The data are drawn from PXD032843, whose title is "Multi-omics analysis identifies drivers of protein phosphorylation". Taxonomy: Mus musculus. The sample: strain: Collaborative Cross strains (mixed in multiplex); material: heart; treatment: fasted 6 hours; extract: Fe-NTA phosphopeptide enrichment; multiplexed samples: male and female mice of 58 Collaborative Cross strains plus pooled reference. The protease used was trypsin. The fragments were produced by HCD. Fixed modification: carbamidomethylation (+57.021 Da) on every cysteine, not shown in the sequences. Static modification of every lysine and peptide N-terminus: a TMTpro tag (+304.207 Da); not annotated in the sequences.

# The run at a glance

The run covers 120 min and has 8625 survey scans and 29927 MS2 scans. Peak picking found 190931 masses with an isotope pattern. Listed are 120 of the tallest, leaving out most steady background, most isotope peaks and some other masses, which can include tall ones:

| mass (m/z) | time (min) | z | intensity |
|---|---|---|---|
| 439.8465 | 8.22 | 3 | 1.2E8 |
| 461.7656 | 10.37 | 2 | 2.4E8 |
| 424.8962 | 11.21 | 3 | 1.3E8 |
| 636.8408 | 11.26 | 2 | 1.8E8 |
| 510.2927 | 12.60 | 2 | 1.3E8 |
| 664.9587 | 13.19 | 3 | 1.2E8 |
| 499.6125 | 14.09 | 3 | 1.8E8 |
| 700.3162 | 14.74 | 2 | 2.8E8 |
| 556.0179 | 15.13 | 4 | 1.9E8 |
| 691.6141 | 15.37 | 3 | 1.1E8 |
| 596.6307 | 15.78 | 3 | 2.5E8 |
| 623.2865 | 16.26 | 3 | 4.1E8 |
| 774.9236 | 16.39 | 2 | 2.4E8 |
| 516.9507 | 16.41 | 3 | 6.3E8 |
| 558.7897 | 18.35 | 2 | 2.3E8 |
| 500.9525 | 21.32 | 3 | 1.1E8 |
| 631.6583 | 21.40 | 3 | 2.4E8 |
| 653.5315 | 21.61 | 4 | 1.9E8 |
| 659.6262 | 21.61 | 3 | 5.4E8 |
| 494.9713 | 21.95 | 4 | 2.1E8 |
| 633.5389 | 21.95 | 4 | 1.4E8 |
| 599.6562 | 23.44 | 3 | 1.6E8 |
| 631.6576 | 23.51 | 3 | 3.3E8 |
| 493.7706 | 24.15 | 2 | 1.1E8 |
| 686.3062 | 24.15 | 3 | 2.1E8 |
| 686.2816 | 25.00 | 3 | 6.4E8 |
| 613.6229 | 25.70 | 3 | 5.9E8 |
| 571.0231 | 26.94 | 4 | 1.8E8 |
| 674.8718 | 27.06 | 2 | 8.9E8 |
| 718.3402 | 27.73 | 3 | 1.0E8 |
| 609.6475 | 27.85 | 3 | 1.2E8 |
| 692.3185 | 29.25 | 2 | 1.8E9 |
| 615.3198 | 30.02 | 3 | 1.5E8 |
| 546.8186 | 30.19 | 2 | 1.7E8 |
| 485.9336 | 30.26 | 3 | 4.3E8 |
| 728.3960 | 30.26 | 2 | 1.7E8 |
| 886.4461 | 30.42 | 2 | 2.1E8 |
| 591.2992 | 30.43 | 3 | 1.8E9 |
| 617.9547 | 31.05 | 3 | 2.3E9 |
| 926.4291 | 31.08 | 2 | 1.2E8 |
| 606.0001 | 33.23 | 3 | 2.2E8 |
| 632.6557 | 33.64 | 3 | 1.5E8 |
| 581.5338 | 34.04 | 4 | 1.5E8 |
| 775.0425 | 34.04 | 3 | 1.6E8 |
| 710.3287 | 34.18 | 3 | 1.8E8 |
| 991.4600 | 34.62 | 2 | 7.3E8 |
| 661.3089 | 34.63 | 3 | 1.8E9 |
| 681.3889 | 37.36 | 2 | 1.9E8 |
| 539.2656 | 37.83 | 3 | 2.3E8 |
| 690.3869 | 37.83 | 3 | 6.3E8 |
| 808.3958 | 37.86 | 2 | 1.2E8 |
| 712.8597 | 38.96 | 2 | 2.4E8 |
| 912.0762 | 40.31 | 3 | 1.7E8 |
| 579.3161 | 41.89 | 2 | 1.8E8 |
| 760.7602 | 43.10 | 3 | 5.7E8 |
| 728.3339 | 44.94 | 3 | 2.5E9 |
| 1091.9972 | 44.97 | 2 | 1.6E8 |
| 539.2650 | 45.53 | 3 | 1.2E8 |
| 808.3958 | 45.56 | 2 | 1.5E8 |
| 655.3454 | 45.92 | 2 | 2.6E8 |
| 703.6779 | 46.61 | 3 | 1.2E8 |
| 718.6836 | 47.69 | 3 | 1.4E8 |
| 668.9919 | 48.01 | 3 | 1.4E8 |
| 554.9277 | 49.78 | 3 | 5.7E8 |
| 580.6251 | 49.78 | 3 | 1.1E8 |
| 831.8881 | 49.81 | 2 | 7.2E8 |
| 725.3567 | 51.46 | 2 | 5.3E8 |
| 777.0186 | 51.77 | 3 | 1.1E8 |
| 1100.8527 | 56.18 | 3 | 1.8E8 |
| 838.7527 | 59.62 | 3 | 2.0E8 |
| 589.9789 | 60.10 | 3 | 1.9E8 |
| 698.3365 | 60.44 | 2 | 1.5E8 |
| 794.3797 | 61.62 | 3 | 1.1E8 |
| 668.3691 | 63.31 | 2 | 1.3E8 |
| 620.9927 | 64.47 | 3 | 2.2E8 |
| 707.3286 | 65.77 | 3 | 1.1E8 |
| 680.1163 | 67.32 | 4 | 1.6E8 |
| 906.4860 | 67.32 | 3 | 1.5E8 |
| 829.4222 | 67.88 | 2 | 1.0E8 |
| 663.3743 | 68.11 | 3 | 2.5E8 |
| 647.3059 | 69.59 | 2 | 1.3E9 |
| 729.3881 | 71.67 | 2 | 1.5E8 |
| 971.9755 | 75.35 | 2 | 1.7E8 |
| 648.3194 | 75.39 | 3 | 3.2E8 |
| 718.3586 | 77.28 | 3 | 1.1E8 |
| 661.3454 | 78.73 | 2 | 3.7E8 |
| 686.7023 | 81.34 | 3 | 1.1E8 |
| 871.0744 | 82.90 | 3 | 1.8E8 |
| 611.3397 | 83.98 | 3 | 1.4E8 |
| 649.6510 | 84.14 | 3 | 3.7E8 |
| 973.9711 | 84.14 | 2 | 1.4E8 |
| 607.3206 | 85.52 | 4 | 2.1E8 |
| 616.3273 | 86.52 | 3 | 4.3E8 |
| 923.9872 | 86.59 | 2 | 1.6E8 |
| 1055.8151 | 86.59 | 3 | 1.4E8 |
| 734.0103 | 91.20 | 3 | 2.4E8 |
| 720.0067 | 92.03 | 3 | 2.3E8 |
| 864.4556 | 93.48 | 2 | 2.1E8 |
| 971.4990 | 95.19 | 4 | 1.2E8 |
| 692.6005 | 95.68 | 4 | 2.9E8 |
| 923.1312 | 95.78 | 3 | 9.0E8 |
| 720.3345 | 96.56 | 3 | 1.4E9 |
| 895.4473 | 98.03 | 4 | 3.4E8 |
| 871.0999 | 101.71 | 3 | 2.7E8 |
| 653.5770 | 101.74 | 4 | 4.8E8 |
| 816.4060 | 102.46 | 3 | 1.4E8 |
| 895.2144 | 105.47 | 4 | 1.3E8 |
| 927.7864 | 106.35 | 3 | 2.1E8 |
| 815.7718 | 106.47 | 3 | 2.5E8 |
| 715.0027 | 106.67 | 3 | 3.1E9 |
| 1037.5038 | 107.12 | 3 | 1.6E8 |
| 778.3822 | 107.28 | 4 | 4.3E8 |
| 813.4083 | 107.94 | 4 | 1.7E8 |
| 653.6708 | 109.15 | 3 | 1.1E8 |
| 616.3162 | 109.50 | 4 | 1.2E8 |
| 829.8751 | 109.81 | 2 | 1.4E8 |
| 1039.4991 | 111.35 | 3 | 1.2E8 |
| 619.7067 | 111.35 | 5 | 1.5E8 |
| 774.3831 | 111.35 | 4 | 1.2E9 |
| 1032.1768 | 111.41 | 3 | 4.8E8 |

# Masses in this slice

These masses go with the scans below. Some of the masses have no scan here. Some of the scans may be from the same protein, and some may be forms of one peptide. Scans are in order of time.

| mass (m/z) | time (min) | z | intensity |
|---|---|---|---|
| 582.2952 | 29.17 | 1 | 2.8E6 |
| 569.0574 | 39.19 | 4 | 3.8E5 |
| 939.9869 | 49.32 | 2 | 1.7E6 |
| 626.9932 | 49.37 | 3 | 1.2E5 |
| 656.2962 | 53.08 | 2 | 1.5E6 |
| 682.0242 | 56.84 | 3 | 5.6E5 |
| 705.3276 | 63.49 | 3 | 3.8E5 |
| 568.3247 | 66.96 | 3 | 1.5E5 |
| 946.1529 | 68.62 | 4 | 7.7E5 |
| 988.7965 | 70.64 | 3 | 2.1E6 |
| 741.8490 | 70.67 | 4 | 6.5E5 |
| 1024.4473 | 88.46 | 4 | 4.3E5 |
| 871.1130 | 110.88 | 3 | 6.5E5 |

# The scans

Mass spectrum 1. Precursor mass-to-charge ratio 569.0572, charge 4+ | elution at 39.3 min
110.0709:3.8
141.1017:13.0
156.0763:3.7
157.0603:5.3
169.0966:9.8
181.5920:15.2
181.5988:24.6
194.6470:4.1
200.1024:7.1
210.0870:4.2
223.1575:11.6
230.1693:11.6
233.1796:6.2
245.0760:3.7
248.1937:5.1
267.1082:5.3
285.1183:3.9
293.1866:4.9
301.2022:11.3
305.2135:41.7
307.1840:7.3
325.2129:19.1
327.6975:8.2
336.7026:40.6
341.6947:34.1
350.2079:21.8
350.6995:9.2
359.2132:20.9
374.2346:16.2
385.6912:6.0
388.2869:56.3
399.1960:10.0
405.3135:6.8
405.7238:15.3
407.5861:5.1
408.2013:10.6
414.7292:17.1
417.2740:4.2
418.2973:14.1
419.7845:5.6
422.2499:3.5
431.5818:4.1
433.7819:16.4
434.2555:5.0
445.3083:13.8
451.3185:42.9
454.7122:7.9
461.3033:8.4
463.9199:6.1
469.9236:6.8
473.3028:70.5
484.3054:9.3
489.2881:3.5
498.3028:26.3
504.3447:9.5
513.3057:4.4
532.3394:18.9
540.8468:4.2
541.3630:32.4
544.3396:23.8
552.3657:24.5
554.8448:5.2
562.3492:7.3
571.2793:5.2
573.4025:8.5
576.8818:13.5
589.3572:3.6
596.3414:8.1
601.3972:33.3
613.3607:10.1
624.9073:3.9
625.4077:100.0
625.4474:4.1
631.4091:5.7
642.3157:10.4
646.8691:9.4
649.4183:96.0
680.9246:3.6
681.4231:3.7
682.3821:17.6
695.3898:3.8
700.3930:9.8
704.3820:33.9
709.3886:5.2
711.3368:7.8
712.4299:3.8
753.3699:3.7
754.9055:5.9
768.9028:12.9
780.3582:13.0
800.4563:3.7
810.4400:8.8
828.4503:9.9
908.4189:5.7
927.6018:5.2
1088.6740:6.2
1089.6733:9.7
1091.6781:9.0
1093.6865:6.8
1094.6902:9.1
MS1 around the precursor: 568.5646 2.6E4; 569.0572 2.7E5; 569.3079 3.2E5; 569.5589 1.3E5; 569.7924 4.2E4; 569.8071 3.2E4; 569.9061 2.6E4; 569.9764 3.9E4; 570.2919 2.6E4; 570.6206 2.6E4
Peptide: S[Phospho]VAS[Phospho]SQPAKPTK (confidence 75%); S[Phospho]VASS[Phospho]QPAKPTK (confidence 20%)
The doubt is over which residue is modified.
Protein: Tight junction protein 1 (Tjp1, P39447)
Fragment annotation (first sequence): y6^2 625.41, y3 649.42, b2-98 473.30, y1 451.32, whole tag 305.21, int(PAK) 601.40, y4^2 541.36, y2 552.37, b3-98 544.34, y3^2 325.21, y5^2 576.88, b3 642.32, b4-98 711.34, y3-18 631.41, b2 571.28, y6^3 417.27, y7-17^2 iso1 681.42, y7-17^2 680.92

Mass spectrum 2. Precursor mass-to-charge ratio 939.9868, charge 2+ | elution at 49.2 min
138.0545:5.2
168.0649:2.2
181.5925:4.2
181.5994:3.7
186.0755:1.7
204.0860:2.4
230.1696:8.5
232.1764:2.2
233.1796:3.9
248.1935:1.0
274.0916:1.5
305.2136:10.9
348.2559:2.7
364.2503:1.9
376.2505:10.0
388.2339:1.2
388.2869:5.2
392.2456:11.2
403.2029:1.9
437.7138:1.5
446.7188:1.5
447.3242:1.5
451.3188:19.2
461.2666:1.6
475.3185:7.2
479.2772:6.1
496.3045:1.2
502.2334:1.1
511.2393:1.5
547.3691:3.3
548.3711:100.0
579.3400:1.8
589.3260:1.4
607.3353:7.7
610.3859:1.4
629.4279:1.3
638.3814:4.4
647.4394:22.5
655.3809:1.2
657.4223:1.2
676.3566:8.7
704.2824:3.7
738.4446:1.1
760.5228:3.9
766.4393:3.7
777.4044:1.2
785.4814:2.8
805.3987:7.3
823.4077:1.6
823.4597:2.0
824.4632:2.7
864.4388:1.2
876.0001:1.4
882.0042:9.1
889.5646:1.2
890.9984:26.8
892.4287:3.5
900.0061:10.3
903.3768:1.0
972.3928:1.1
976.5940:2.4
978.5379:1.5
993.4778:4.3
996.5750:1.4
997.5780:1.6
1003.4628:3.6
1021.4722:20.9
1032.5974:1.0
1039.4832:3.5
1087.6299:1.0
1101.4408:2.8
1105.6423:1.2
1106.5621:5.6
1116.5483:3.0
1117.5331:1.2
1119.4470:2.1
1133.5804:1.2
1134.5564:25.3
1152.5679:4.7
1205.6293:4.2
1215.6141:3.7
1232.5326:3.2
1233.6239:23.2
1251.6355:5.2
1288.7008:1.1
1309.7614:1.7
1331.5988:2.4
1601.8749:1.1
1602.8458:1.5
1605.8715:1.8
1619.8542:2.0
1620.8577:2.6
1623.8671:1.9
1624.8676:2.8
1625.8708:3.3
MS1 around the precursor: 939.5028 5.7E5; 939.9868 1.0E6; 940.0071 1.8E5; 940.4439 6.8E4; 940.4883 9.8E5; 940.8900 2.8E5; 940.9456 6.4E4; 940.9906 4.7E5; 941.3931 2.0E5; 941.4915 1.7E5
Peptide: SSQS[Phospho]ESEIVPK (confidence 99%)
Protein: HBS1-like protein (Hbs1l, Q69ZS7)
Fragment annotation: y2 548.37, p-98^2 891.00, b8-98 1134.56, b9-98 1233.62, y3 647.44, b7-98 1021.47, y1 451.32, b1 392.25, whole tag 305.21, b4-98 676.36, b3 607.34, b5-98 805.40, b2 479.28, y4 760.52, b6-98 892.43, b8 1232.53, b7-18 1101.44, y6 976.59, b9 1331.60, b7 1119.45, a1 364.25, a3 579.34, b2-18 461.27, b3-18 589.33, y3-18 629.43, y5 889.56, y7 1105.64, b6-18 972.39, b5 903.38, y7-18 1087.63

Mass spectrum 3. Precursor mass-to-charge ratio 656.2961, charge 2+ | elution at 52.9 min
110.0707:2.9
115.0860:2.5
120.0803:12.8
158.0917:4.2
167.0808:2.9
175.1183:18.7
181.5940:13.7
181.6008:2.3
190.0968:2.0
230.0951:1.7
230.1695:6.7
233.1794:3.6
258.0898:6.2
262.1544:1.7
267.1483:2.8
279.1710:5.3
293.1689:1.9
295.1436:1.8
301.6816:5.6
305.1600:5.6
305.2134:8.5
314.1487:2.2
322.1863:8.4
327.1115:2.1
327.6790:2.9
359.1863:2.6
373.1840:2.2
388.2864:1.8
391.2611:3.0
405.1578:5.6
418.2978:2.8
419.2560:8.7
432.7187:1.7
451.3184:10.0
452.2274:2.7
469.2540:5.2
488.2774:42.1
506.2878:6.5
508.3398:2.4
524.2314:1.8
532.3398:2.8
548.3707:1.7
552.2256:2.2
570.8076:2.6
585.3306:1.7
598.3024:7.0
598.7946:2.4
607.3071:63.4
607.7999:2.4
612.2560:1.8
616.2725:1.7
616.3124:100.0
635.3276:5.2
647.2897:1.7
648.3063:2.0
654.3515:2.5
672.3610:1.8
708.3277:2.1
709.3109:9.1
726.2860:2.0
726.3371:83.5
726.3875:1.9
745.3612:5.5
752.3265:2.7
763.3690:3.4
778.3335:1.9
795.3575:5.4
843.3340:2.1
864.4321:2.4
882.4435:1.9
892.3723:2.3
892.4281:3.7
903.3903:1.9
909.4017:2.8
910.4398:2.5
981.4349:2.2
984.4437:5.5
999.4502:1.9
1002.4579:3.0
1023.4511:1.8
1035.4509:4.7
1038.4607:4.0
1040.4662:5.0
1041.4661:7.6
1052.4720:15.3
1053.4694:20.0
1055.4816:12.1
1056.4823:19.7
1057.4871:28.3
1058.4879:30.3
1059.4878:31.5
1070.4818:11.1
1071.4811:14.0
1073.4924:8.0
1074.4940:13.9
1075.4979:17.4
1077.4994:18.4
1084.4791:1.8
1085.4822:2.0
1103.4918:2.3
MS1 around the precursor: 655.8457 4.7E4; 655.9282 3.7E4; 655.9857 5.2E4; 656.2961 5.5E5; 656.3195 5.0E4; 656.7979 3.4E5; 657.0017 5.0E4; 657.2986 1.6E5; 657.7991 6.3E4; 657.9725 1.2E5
Peptide: NS[Phospho]PCFFR (confidence 99%)
Protein: Phosphodiesterase (Pde4b, Q8VBU5)
Fragment annotation: y5 726.34, p-98^2 607.31, b2-98 488.28, y1 175.12, imm. F 120.08, y5-17 709.31, b1 419.26, whole tag 305.21, y2 322.19, int(PCF) 405.16, y2-17 305.16, b4-98 745.36, y6-98 795.36, y3 469.25, y1-17 158.09, b5-98 892.43, a1 391.26, y3-17 452.23, int(PCFF) 552.23, b4 843.33, y4-17 612.26, b3-98 585.33, p-18^2 647.29

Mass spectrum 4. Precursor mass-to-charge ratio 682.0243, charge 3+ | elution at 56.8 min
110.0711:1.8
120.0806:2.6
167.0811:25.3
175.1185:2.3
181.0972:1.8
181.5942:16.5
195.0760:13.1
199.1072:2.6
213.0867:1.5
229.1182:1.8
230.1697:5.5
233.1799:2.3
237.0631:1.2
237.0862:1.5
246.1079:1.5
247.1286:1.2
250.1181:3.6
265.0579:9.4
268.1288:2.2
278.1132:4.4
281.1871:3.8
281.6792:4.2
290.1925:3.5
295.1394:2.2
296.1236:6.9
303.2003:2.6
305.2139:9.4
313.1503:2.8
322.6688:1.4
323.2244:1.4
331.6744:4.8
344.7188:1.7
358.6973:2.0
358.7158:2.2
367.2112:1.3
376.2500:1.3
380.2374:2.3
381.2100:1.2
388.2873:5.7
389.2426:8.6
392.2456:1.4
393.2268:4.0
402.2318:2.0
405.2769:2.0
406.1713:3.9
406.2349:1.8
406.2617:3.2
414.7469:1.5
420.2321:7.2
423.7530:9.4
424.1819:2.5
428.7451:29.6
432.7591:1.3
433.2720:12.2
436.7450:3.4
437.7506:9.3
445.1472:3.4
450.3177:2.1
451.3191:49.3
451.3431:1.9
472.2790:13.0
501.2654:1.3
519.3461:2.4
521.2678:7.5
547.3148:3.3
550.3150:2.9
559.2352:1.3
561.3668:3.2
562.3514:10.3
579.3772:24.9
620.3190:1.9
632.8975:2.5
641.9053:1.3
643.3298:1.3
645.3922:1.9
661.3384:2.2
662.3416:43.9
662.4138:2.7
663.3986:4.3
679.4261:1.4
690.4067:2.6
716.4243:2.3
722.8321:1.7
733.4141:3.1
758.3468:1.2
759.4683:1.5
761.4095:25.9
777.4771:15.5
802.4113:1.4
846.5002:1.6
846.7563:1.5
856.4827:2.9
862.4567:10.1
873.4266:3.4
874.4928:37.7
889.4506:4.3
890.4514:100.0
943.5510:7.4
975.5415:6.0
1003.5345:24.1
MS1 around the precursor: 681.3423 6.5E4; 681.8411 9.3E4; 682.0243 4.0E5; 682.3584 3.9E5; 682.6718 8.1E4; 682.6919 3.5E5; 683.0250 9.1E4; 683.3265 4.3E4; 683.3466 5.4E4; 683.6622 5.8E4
Peptide: QNDVEIPS[Phospho]PTQK (confidence 99%)
Protein: Phosphodiesterase (Pde4b, Q8VBU5)
Fragment annotation: b5 890.45, y1 451.32, b3 662.34, b4 761.41, y2 579.38, b6 1003.53, y4 777.48, y6-98^2 472.28, b1 433.27, y2-17 562.35, a5 862.46, whole tag 305.21, y5-98^2 423.75, int(PS[Phospho]) 265.06, y4^2 389.24, y6^2 521.27, y6-98 943.55, a6 975.54, y3-17 663.40, y2-17^2 281.68, y2^2 290.19, b5-17 873.43, b2 547.31, y2-18 561.37, a4 733.41, y3-18 662.41, int(PT) 199.11, y4-18^2 380.24, a1 405.28, int(VE) 229.12, int(PT-18) 181.10, y5-98 846.50, y4-18 759.47, int(PS[Phospho]-28) 237.06

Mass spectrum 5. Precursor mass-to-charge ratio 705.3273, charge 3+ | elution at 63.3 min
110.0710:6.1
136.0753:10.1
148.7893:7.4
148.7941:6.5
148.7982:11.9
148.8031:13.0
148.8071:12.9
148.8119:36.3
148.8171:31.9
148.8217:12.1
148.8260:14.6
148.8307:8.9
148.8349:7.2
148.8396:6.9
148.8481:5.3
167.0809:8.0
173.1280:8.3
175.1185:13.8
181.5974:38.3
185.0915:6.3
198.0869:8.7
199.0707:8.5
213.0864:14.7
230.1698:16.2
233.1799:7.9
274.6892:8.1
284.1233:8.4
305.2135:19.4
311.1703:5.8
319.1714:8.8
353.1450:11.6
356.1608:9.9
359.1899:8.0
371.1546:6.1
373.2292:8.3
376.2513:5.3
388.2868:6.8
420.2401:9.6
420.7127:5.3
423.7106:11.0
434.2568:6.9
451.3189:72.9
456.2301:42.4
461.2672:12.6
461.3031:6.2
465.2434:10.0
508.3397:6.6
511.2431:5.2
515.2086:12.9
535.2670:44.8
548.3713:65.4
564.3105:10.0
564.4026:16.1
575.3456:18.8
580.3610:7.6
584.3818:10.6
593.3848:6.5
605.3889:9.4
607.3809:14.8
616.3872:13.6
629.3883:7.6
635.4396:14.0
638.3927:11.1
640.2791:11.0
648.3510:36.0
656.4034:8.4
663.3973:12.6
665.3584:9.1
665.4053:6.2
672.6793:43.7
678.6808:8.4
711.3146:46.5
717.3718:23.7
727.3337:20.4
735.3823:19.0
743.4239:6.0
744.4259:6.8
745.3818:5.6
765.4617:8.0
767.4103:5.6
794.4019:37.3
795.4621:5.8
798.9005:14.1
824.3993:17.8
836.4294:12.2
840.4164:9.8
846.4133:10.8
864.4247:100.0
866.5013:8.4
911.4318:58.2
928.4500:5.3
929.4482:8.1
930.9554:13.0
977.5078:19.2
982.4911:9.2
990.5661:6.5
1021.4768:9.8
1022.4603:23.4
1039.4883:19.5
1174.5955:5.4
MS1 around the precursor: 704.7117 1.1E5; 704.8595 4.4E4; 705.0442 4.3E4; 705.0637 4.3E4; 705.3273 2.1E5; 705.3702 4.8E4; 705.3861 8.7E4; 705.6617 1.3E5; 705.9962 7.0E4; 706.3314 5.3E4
Peptide: DDISEIQSLAS[Phospho]DHSGR (confidence 99%)
Protein: Tight junction protein 1 (Tjp1, P39447)
Fragment annotation: b5 864.42, y9-98 911.43, y7-98 711.31, b2 535.27, y4 456.23, b3 648.35, b4-18 717.37, y10-98 1039.49, whole tag 305.21, b6 977.51, b4 735.38, y8-98 824.40, y1 175.12, a5 836.43, y6-98 640.28, b5-18 846.41, y7-98^2 356.16, b1 420.24, y3 319.17, imm. H 110.07, b8-18 1174.60

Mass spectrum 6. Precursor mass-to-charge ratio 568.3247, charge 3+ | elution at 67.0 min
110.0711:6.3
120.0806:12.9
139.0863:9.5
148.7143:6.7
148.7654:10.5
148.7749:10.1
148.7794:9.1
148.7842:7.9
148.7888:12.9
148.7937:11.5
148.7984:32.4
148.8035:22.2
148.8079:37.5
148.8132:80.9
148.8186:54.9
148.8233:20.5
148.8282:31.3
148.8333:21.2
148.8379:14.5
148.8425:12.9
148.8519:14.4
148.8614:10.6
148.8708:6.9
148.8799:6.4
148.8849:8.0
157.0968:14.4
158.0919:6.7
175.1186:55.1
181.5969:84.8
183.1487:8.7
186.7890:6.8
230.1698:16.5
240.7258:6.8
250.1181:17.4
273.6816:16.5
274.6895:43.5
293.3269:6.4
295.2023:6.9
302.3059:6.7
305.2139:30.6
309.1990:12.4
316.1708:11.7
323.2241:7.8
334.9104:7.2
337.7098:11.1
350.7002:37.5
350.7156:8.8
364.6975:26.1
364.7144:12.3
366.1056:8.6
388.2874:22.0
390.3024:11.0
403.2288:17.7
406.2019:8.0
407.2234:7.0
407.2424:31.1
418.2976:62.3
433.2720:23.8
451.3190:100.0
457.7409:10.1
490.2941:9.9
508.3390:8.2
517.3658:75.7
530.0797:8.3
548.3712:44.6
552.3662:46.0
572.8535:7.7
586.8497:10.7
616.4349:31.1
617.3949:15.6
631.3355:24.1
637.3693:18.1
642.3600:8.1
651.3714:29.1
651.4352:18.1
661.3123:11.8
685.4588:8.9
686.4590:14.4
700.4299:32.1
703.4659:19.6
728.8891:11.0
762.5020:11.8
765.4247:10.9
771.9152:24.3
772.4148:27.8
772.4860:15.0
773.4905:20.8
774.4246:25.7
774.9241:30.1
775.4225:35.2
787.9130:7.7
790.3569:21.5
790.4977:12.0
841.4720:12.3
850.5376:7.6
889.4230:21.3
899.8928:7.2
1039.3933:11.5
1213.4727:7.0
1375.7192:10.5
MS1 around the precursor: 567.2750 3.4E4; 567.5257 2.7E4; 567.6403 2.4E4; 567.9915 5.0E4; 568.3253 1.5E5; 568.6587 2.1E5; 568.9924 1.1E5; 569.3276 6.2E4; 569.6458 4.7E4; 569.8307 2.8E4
Peptide: LVVSSPTS[Phospho]PK (confidence 98%)
Protein: Pleckstrin homology domain-containing family M member 1 (Plekhm1, Q7TSI1)
Fragment annotation: y1 451.32, b2 517.37, b1 418.30, y2 548.37, y2^2 274.69, b3 616.43, whole tag 305.21, b4 703.47, y3-98 617.39, b5-18 772.49, y3-98^2 309.20, b5 790.50, a5 762.50, a1 390.30, b4-18 685.46, int(PTS[Phospho]) 366.11

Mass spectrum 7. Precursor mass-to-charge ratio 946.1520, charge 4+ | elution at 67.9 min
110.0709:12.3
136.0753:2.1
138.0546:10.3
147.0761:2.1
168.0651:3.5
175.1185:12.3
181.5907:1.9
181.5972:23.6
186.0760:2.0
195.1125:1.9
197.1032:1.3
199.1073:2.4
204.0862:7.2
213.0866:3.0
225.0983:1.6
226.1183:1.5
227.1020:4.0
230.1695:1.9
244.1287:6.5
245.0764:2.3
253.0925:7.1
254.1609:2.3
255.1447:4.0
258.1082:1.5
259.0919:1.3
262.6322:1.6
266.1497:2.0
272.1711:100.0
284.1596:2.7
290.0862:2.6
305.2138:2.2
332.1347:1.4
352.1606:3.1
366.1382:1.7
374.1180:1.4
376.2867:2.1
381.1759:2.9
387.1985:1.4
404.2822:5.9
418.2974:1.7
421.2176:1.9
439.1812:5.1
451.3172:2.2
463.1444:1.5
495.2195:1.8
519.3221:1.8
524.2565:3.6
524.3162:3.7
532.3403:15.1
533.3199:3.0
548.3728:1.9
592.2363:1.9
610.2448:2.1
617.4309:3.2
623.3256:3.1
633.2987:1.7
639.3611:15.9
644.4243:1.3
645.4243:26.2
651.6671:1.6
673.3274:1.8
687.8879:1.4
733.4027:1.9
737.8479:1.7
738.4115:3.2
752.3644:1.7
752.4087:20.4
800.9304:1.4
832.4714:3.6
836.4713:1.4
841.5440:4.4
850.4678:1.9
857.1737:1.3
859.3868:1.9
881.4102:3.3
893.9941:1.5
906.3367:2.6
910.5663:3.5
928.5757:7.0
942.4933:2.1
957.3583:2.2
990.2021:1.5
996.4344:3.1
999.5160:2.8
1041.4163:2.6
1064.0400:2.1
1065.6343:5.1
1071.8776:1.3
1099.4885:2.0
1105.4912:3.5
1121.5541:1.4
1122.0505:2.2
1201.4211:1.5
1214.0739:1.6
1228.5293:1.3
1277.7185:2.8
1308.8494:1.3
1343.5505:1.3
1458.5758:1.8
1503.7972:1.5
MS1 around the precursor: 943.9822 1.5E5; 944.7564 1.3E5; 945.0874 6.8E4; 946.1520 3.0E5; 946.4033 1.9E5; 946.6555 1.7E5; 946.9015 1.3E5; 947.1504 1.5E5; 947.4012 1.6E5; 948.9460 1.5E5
Peptide: VQIPVSHPDPEPVS[Phospho]DNEDDS[Phospho]YDEEVHDPR via the M+1 peak (confidence 99%)
Protein: Tight junction protein 1 (Tjp1, P39447)
Fragment annotation: y2 272.17, b3 645.42, b11^2 752.41, b9^2 639.36, b2 532.34, y1 175.12, imm. H 110.07, int(HD) 253.09, b6 928.58, b1 404.28, b7 1065.63, int(PDPE) 439.18, b5 841.54, int(PE) 227.10, y2-17 255.14, b7-18^2 524.32, y4 524.26, b6-18 910.57, y7 881.41, a3 617.43, y8 996.43, y5 623.33, int(VHD) 352.16, int(PD) 213.09, b7^2 533.32, b16-98^2 999.52, b9 1277.72, int(PVS) 284.16, int(PE-28) 199.11, y2-18 254.16, int(ED) 245.08, b18-98^2 iso1 1122.05, whole tag 305.21, imm. Y 136.08, b17-98^2 1064.04, a1 376.29, b15-98^2 942.49, int(PVS-18) 266.15, b13^2 850.47, int(PVSH) 421.22, y12-98 1458.58, int(EEVH) 495.22, int(PVSHPD) 633.30, y6 752.36, int(SH) 225.10, y4^2 262.63, b11 1503.80, b12^2 800.93, int(DEE) 374.12, b18-98^2 1121.55, b10^2 687.89, y3 387.20, int(EE) 259.09, int(SH-28) 197.10, y10-98 1228.53, y11-98 1343.55

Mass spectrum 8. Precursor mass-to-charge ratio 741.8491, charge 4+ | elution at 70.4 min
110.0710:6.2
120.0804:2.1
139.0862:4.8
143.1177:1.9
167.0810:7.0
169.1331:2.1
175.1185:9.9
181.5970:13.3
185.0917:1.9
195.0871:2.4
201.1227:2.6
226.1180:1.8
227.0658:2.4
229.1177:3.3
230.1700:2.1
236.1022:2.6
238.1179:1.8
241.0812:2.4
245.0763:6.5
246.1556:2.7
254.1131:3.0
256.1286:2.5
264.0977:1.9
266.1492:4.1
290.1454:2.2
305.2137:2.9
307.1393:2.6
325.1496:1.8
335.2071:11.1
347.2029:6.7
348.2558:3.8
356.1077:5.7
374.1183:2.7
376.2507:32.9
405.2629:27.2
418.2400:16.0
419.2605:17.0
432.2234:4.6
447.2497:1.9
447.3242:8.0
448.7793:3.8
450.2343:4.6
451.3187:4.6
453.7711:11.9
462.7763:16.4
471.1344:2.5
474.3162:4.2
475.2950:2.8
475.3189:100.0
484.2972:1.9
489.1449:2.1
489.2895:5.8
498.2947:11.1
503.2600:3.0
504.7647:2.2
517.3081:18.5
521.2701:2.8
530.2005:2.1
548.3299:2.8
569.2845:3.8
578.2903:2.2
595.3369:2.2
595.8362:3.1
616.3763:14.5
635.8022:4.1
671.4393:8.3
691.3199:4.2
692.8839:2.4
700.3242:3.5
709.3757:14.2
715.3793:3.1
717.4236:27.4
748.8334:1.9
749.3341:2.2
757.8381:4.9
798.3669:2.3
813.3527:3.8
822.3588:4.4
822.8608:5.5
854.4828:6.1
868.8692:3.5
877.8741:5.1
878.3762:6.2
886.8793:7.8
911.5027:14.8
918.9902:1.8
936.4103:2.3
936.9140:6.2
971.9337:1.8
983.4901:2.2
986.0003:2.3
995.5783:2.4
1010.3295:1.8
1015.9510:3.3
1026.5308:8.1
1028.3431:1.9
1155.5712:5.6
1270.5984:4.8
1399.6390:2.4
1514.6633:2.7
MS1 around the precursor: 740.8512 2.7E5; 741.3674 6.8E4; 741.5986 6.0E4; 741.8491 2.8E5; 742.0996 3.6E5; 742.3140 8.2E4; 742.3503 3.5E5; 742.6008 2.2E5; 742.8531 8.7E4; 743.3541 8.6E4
Peptide: AVPVS[Phospho]PSAVEEDEDEDGHTVVATAR (confidence 90%); AVPVSPS[Phospho]AVEEDEDEDGHTVVATAR (confidence 5%)
The doubt is over which residue is modified.
Protein: Tight junction protein 1 (Tjp1, P39447)
Fragment annotation (first sequence): b2 475.32, b1 376.25, y7 717.42, y5 517.31, y4 418.24, y9 911.50, y6 616.38, y1 175.12, b4 671.44, y10 1026.53, a2 447.32, y16^2 886.88, int(PS-18) 167.08, y3 347.20, int(ED) 245.08, y16-18^2 iso1 878.38, imm. H 110.07, y8 854.48, int(EED-18) 356.11, y11 1155.57, y15^2 iso1 822.86, y16-18^2 877.87, y14^2 757.84, y12 1270.60, y15^2 822.36, y13-18^2 691.32, y12^2 635.80, y15-18^2 813.35, a1 348.26, y11-18^2 569.28, y13^2 700.32, int(VE) 229.12, whole tag 305.21, int(EED) 374.12, y2 246.16, y14 1514.66, int(TV) 201.12, int(PSA) 256.13, y13 1399.64, int(ED-18) 227.07, int(GH) 195.09, b8-98 995.58, y17^2 936.41, y14-18^2 iso1 749.33, y10-18^2 504.76, y11^2 578.29, int(EDED) 489.14, y9-18^2 447.25, y14-18^2 748.83, int(PS) 185.09, int(PSA-18) 238.12, y18^2 971.93

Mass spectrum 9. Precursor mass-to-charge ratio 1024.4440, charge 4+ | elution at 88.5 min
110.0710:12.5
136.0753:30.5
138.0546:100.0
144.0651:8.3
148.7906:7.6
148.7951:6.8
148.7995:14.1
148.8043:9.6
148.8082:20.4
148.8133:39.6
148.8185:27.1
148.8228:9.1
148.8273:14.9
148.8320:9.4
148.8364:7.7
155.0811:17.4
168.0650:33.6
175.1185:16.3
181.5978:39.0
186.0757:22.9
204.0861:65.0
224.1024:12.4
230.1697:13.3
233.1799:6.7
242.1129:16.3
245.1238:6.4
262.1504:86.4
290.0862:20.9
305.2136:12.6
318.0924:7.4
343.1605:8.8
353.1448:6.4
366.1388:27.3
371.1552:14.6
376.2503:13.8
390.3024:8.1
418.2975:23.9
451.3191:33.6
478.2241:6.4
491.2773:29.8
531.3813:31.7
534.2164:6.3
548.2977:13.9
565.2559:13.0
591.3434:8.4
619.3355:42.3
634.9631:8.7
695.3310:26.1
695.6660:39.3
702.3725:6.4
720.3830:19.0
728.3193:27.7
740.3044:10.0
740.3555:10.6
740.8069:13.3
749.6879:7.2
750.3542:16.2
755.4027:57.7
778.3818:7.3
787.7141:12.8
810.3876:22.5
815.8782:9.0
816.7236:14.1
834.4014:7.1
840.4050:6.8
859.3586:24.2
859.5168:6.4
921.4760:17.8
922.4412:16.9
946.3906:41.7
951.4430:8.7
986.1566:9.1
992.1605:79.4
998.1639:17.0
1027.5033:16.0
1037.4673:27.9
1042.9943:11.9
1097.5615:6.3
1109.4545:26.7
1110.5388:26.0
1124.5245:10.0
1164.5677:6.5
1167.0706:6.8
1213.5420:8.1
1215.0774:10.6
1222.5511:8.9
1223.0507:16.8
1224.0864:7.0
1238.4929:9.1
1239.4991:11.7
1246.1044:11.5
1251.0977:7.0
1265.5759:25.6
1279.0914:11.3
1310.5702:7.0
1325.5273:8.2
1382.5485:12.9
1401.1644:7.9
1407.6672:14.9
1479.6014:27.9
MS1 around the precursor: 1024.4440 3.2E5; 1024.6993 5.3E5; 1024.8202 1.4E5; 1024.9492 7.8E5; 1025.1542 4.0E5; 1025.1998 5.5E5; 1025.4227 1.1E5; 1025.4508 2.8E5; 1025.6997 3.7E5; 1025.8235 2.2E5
Peptide: ADGATSDDLDLHDDRLS[Phospho]YLSAPGSEYSMYSTDSR (confidence 55%); ADGATSDDLDLHDDRLSYLS[Phospho]APGSEYSMYSTDSR (confidence 35%)
The doubt is over which residue is modified.
Protein: Tight junction protein 1 (Tjp1, P39447)
Fragment annotation (first sequence): y2 262.15, b4 619.34, y8 946.39, imm. Y 136.08, b2 491.28, b8 1037.47, y13 1479.60, y6 728.32, y9 1109.45, b10 1265.58, y7 859.36, b5 720.38, b7 922.44, int(PGS) 242.11, y1 175.12, int(PGSE) 371.16, b3 548.30, b1 376.25, y13^2 iso1 740.81, y5 565.26, y12 1382.55, whole tag 305.21, imm. H 110.07, int(PGS-18) 224.10, y10 iso1 1239.50, y13^2 740.30, y10 1238.49, b13^2 815.88, b15^2 951.44, a4 591.34, y11 1325.53, int(SDD) 318.09, b20-98^2 1224.09, y4 478.22, b5-18 702.37, y2-17 245.12, int(PGSEY) 534.22

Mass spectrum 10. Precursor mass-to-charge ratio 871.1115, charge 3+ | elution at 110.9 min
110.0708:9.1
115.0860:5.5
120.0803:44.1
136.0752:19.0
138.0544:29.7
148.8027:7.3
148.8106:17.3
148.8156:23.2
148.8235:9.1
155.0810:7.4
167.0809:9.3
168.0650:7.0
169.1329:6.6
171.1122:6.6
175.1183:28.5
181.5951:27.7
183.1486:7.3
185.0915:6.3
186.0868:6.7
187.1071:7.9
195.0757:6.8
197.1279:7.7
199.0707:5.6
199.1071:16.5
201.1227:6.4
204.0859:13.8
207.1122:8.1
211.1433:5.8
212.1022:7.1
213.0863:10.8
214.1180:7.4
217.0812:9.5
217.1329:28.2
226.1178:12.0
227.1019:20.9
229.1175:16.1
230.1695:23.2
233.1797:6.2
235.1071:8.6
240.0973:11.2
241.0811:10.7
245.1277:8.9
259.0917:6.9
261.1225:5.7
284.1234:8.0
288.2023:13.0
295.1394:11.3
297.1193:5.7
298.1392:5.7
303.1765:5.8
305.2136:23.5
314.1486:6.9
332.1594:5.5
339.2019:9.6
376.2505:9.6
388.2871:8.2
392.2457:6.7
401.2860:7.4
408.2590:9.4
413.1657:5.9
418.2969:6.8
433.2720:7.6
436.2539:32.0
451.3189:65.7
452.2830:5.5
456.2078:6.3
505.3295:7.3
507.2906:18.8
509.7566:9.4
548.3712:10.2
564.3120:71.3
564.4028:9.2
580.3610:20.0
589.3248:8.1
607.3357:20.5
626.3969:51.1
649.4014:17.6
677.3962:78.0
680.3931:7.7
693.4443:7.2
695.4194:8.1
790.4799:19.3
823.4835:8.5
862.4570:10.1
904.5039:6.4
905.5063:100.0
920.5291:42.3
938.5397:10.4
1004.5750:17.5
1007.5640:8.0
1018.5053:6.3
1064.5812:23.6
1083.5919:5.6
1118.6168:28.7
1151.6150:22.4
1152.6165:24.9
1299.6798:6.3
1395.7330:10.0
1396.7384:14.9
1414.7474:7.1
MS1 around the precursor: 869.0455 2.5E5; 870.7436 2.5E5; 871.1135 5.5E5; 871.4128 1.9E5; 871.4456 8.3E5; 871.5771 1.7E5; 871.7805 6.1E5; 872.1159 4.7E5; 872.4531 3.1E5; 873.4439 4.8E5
Peptide: MAGILDVNPFSGSPQS[Phospho]PQLIR (confidence 99%)
Protein: Nucleoporin NDC1 (Ndc1, Q8VCB1)
Fragment annotation: b6 905.51, b4 677.40, b3 564.31, y5 626.40, imm. F 120.08, y8-98 920.53, b1 436.25, b8 1118.62, y1 175.12, int(PF-28) 217.13, y11-98 iso1 1152.62, y10-98 1064.58, whole tag 305.21, y11-98 1151.62, b5 790.48, b2 507.29, a4 649.40, b7 1004.58, int(LD) 229.12, y13-98 iso1 1396.74, y2 288.20, int(PQ) 226.12, y13-98 1395.73, int(PQL) 339.20, y8^2 509.76, a1 408.26, int(SP-18) 167.08, int(PF) 245.13, int(FS) 235.11, y7-98 823.48, int(FS-28) 207.11, y6-98 695.42, y9-98 1007.56, int(VN) 214.12, y3 401.29, int(NP) 212.10, int(PFS-18) 314.15, int(GI) 171.11, int(LD-28) 201.12, int(SP) 185.09, y8 1018.51, int(PFS) 332.16, int(PQLI) 452.28

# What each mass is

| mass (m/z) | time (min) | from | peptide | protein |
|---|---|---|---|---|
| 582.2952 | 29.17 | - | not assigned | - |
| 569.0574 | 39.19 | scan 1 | S[Phospho]VAS[Phospho]SQPAKPTK (site uncertain) | Tjp1 |
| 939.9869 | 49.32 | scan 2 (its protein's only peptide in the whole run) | SSQS[Phospho]ESEIVPK | Hbs1l (rests on one peptide) |
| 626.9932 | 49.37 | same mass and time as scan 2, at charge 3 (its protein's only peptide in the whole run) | SSQS[Phospho]ESEIVPK | Hbs1l (rests on one peptide) |
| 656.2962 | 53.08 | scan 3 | NS[Phospho]PCFFR | Pde4b |
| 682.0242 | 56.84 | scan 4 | QNDVEIPS[Phospho]PTQK | Pde4b |
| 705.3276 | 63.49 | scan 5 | DDISEIQSLAS[Phospho]DHSGR | Tjp1 |
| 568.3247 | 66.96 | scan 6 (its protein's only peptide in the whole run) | LVVSSPTS[Phospho]PK | Plekhm1 (rests on one peptide) |
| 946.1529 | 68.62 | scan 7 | VQIPVSHPDPEPVS[Phospho]DNEDDS[Phospho]YDEEVHDPR via the M+1 peak | Tjp1 |
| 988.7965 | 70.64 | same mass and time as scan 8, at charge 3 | AVPVS[Phospho]PSAVEEDEDEDGHTVVATAR (site uncertain) | Tjp1 |
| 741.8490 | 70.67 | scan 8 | AVPVS[Phospho]PSAVEEDEDEDGHTVVATAR (site uncertain) | Tjp1 |
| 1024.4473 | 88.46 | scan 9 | ADGATSDDLDLHDDRLS[Phospho]YLSAPGSEYSMYSTDSR (site uncertain) | Tjp1 |
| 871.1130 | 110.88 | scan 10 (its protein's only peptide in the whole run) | MAGILDVNPFSGSPQS[Phospho]PQLIR | Ndc1 (rests on one peptide) |

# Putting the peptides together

- Scans 1, 5, 7, 8 and 9: 5 peptides of Tight junction protein 1 (Tjp1, P39447). These scans cover residues 112-140, 175-186, 287-302, 805-838 and 1610-1634 of its 1745 residues.
- Scans 3 and 4: 2 peptides of Phosphodiesterase (Pde4b, Q8VBU5). These scans cover residues 53-59 and 268-279 of its 721 residues.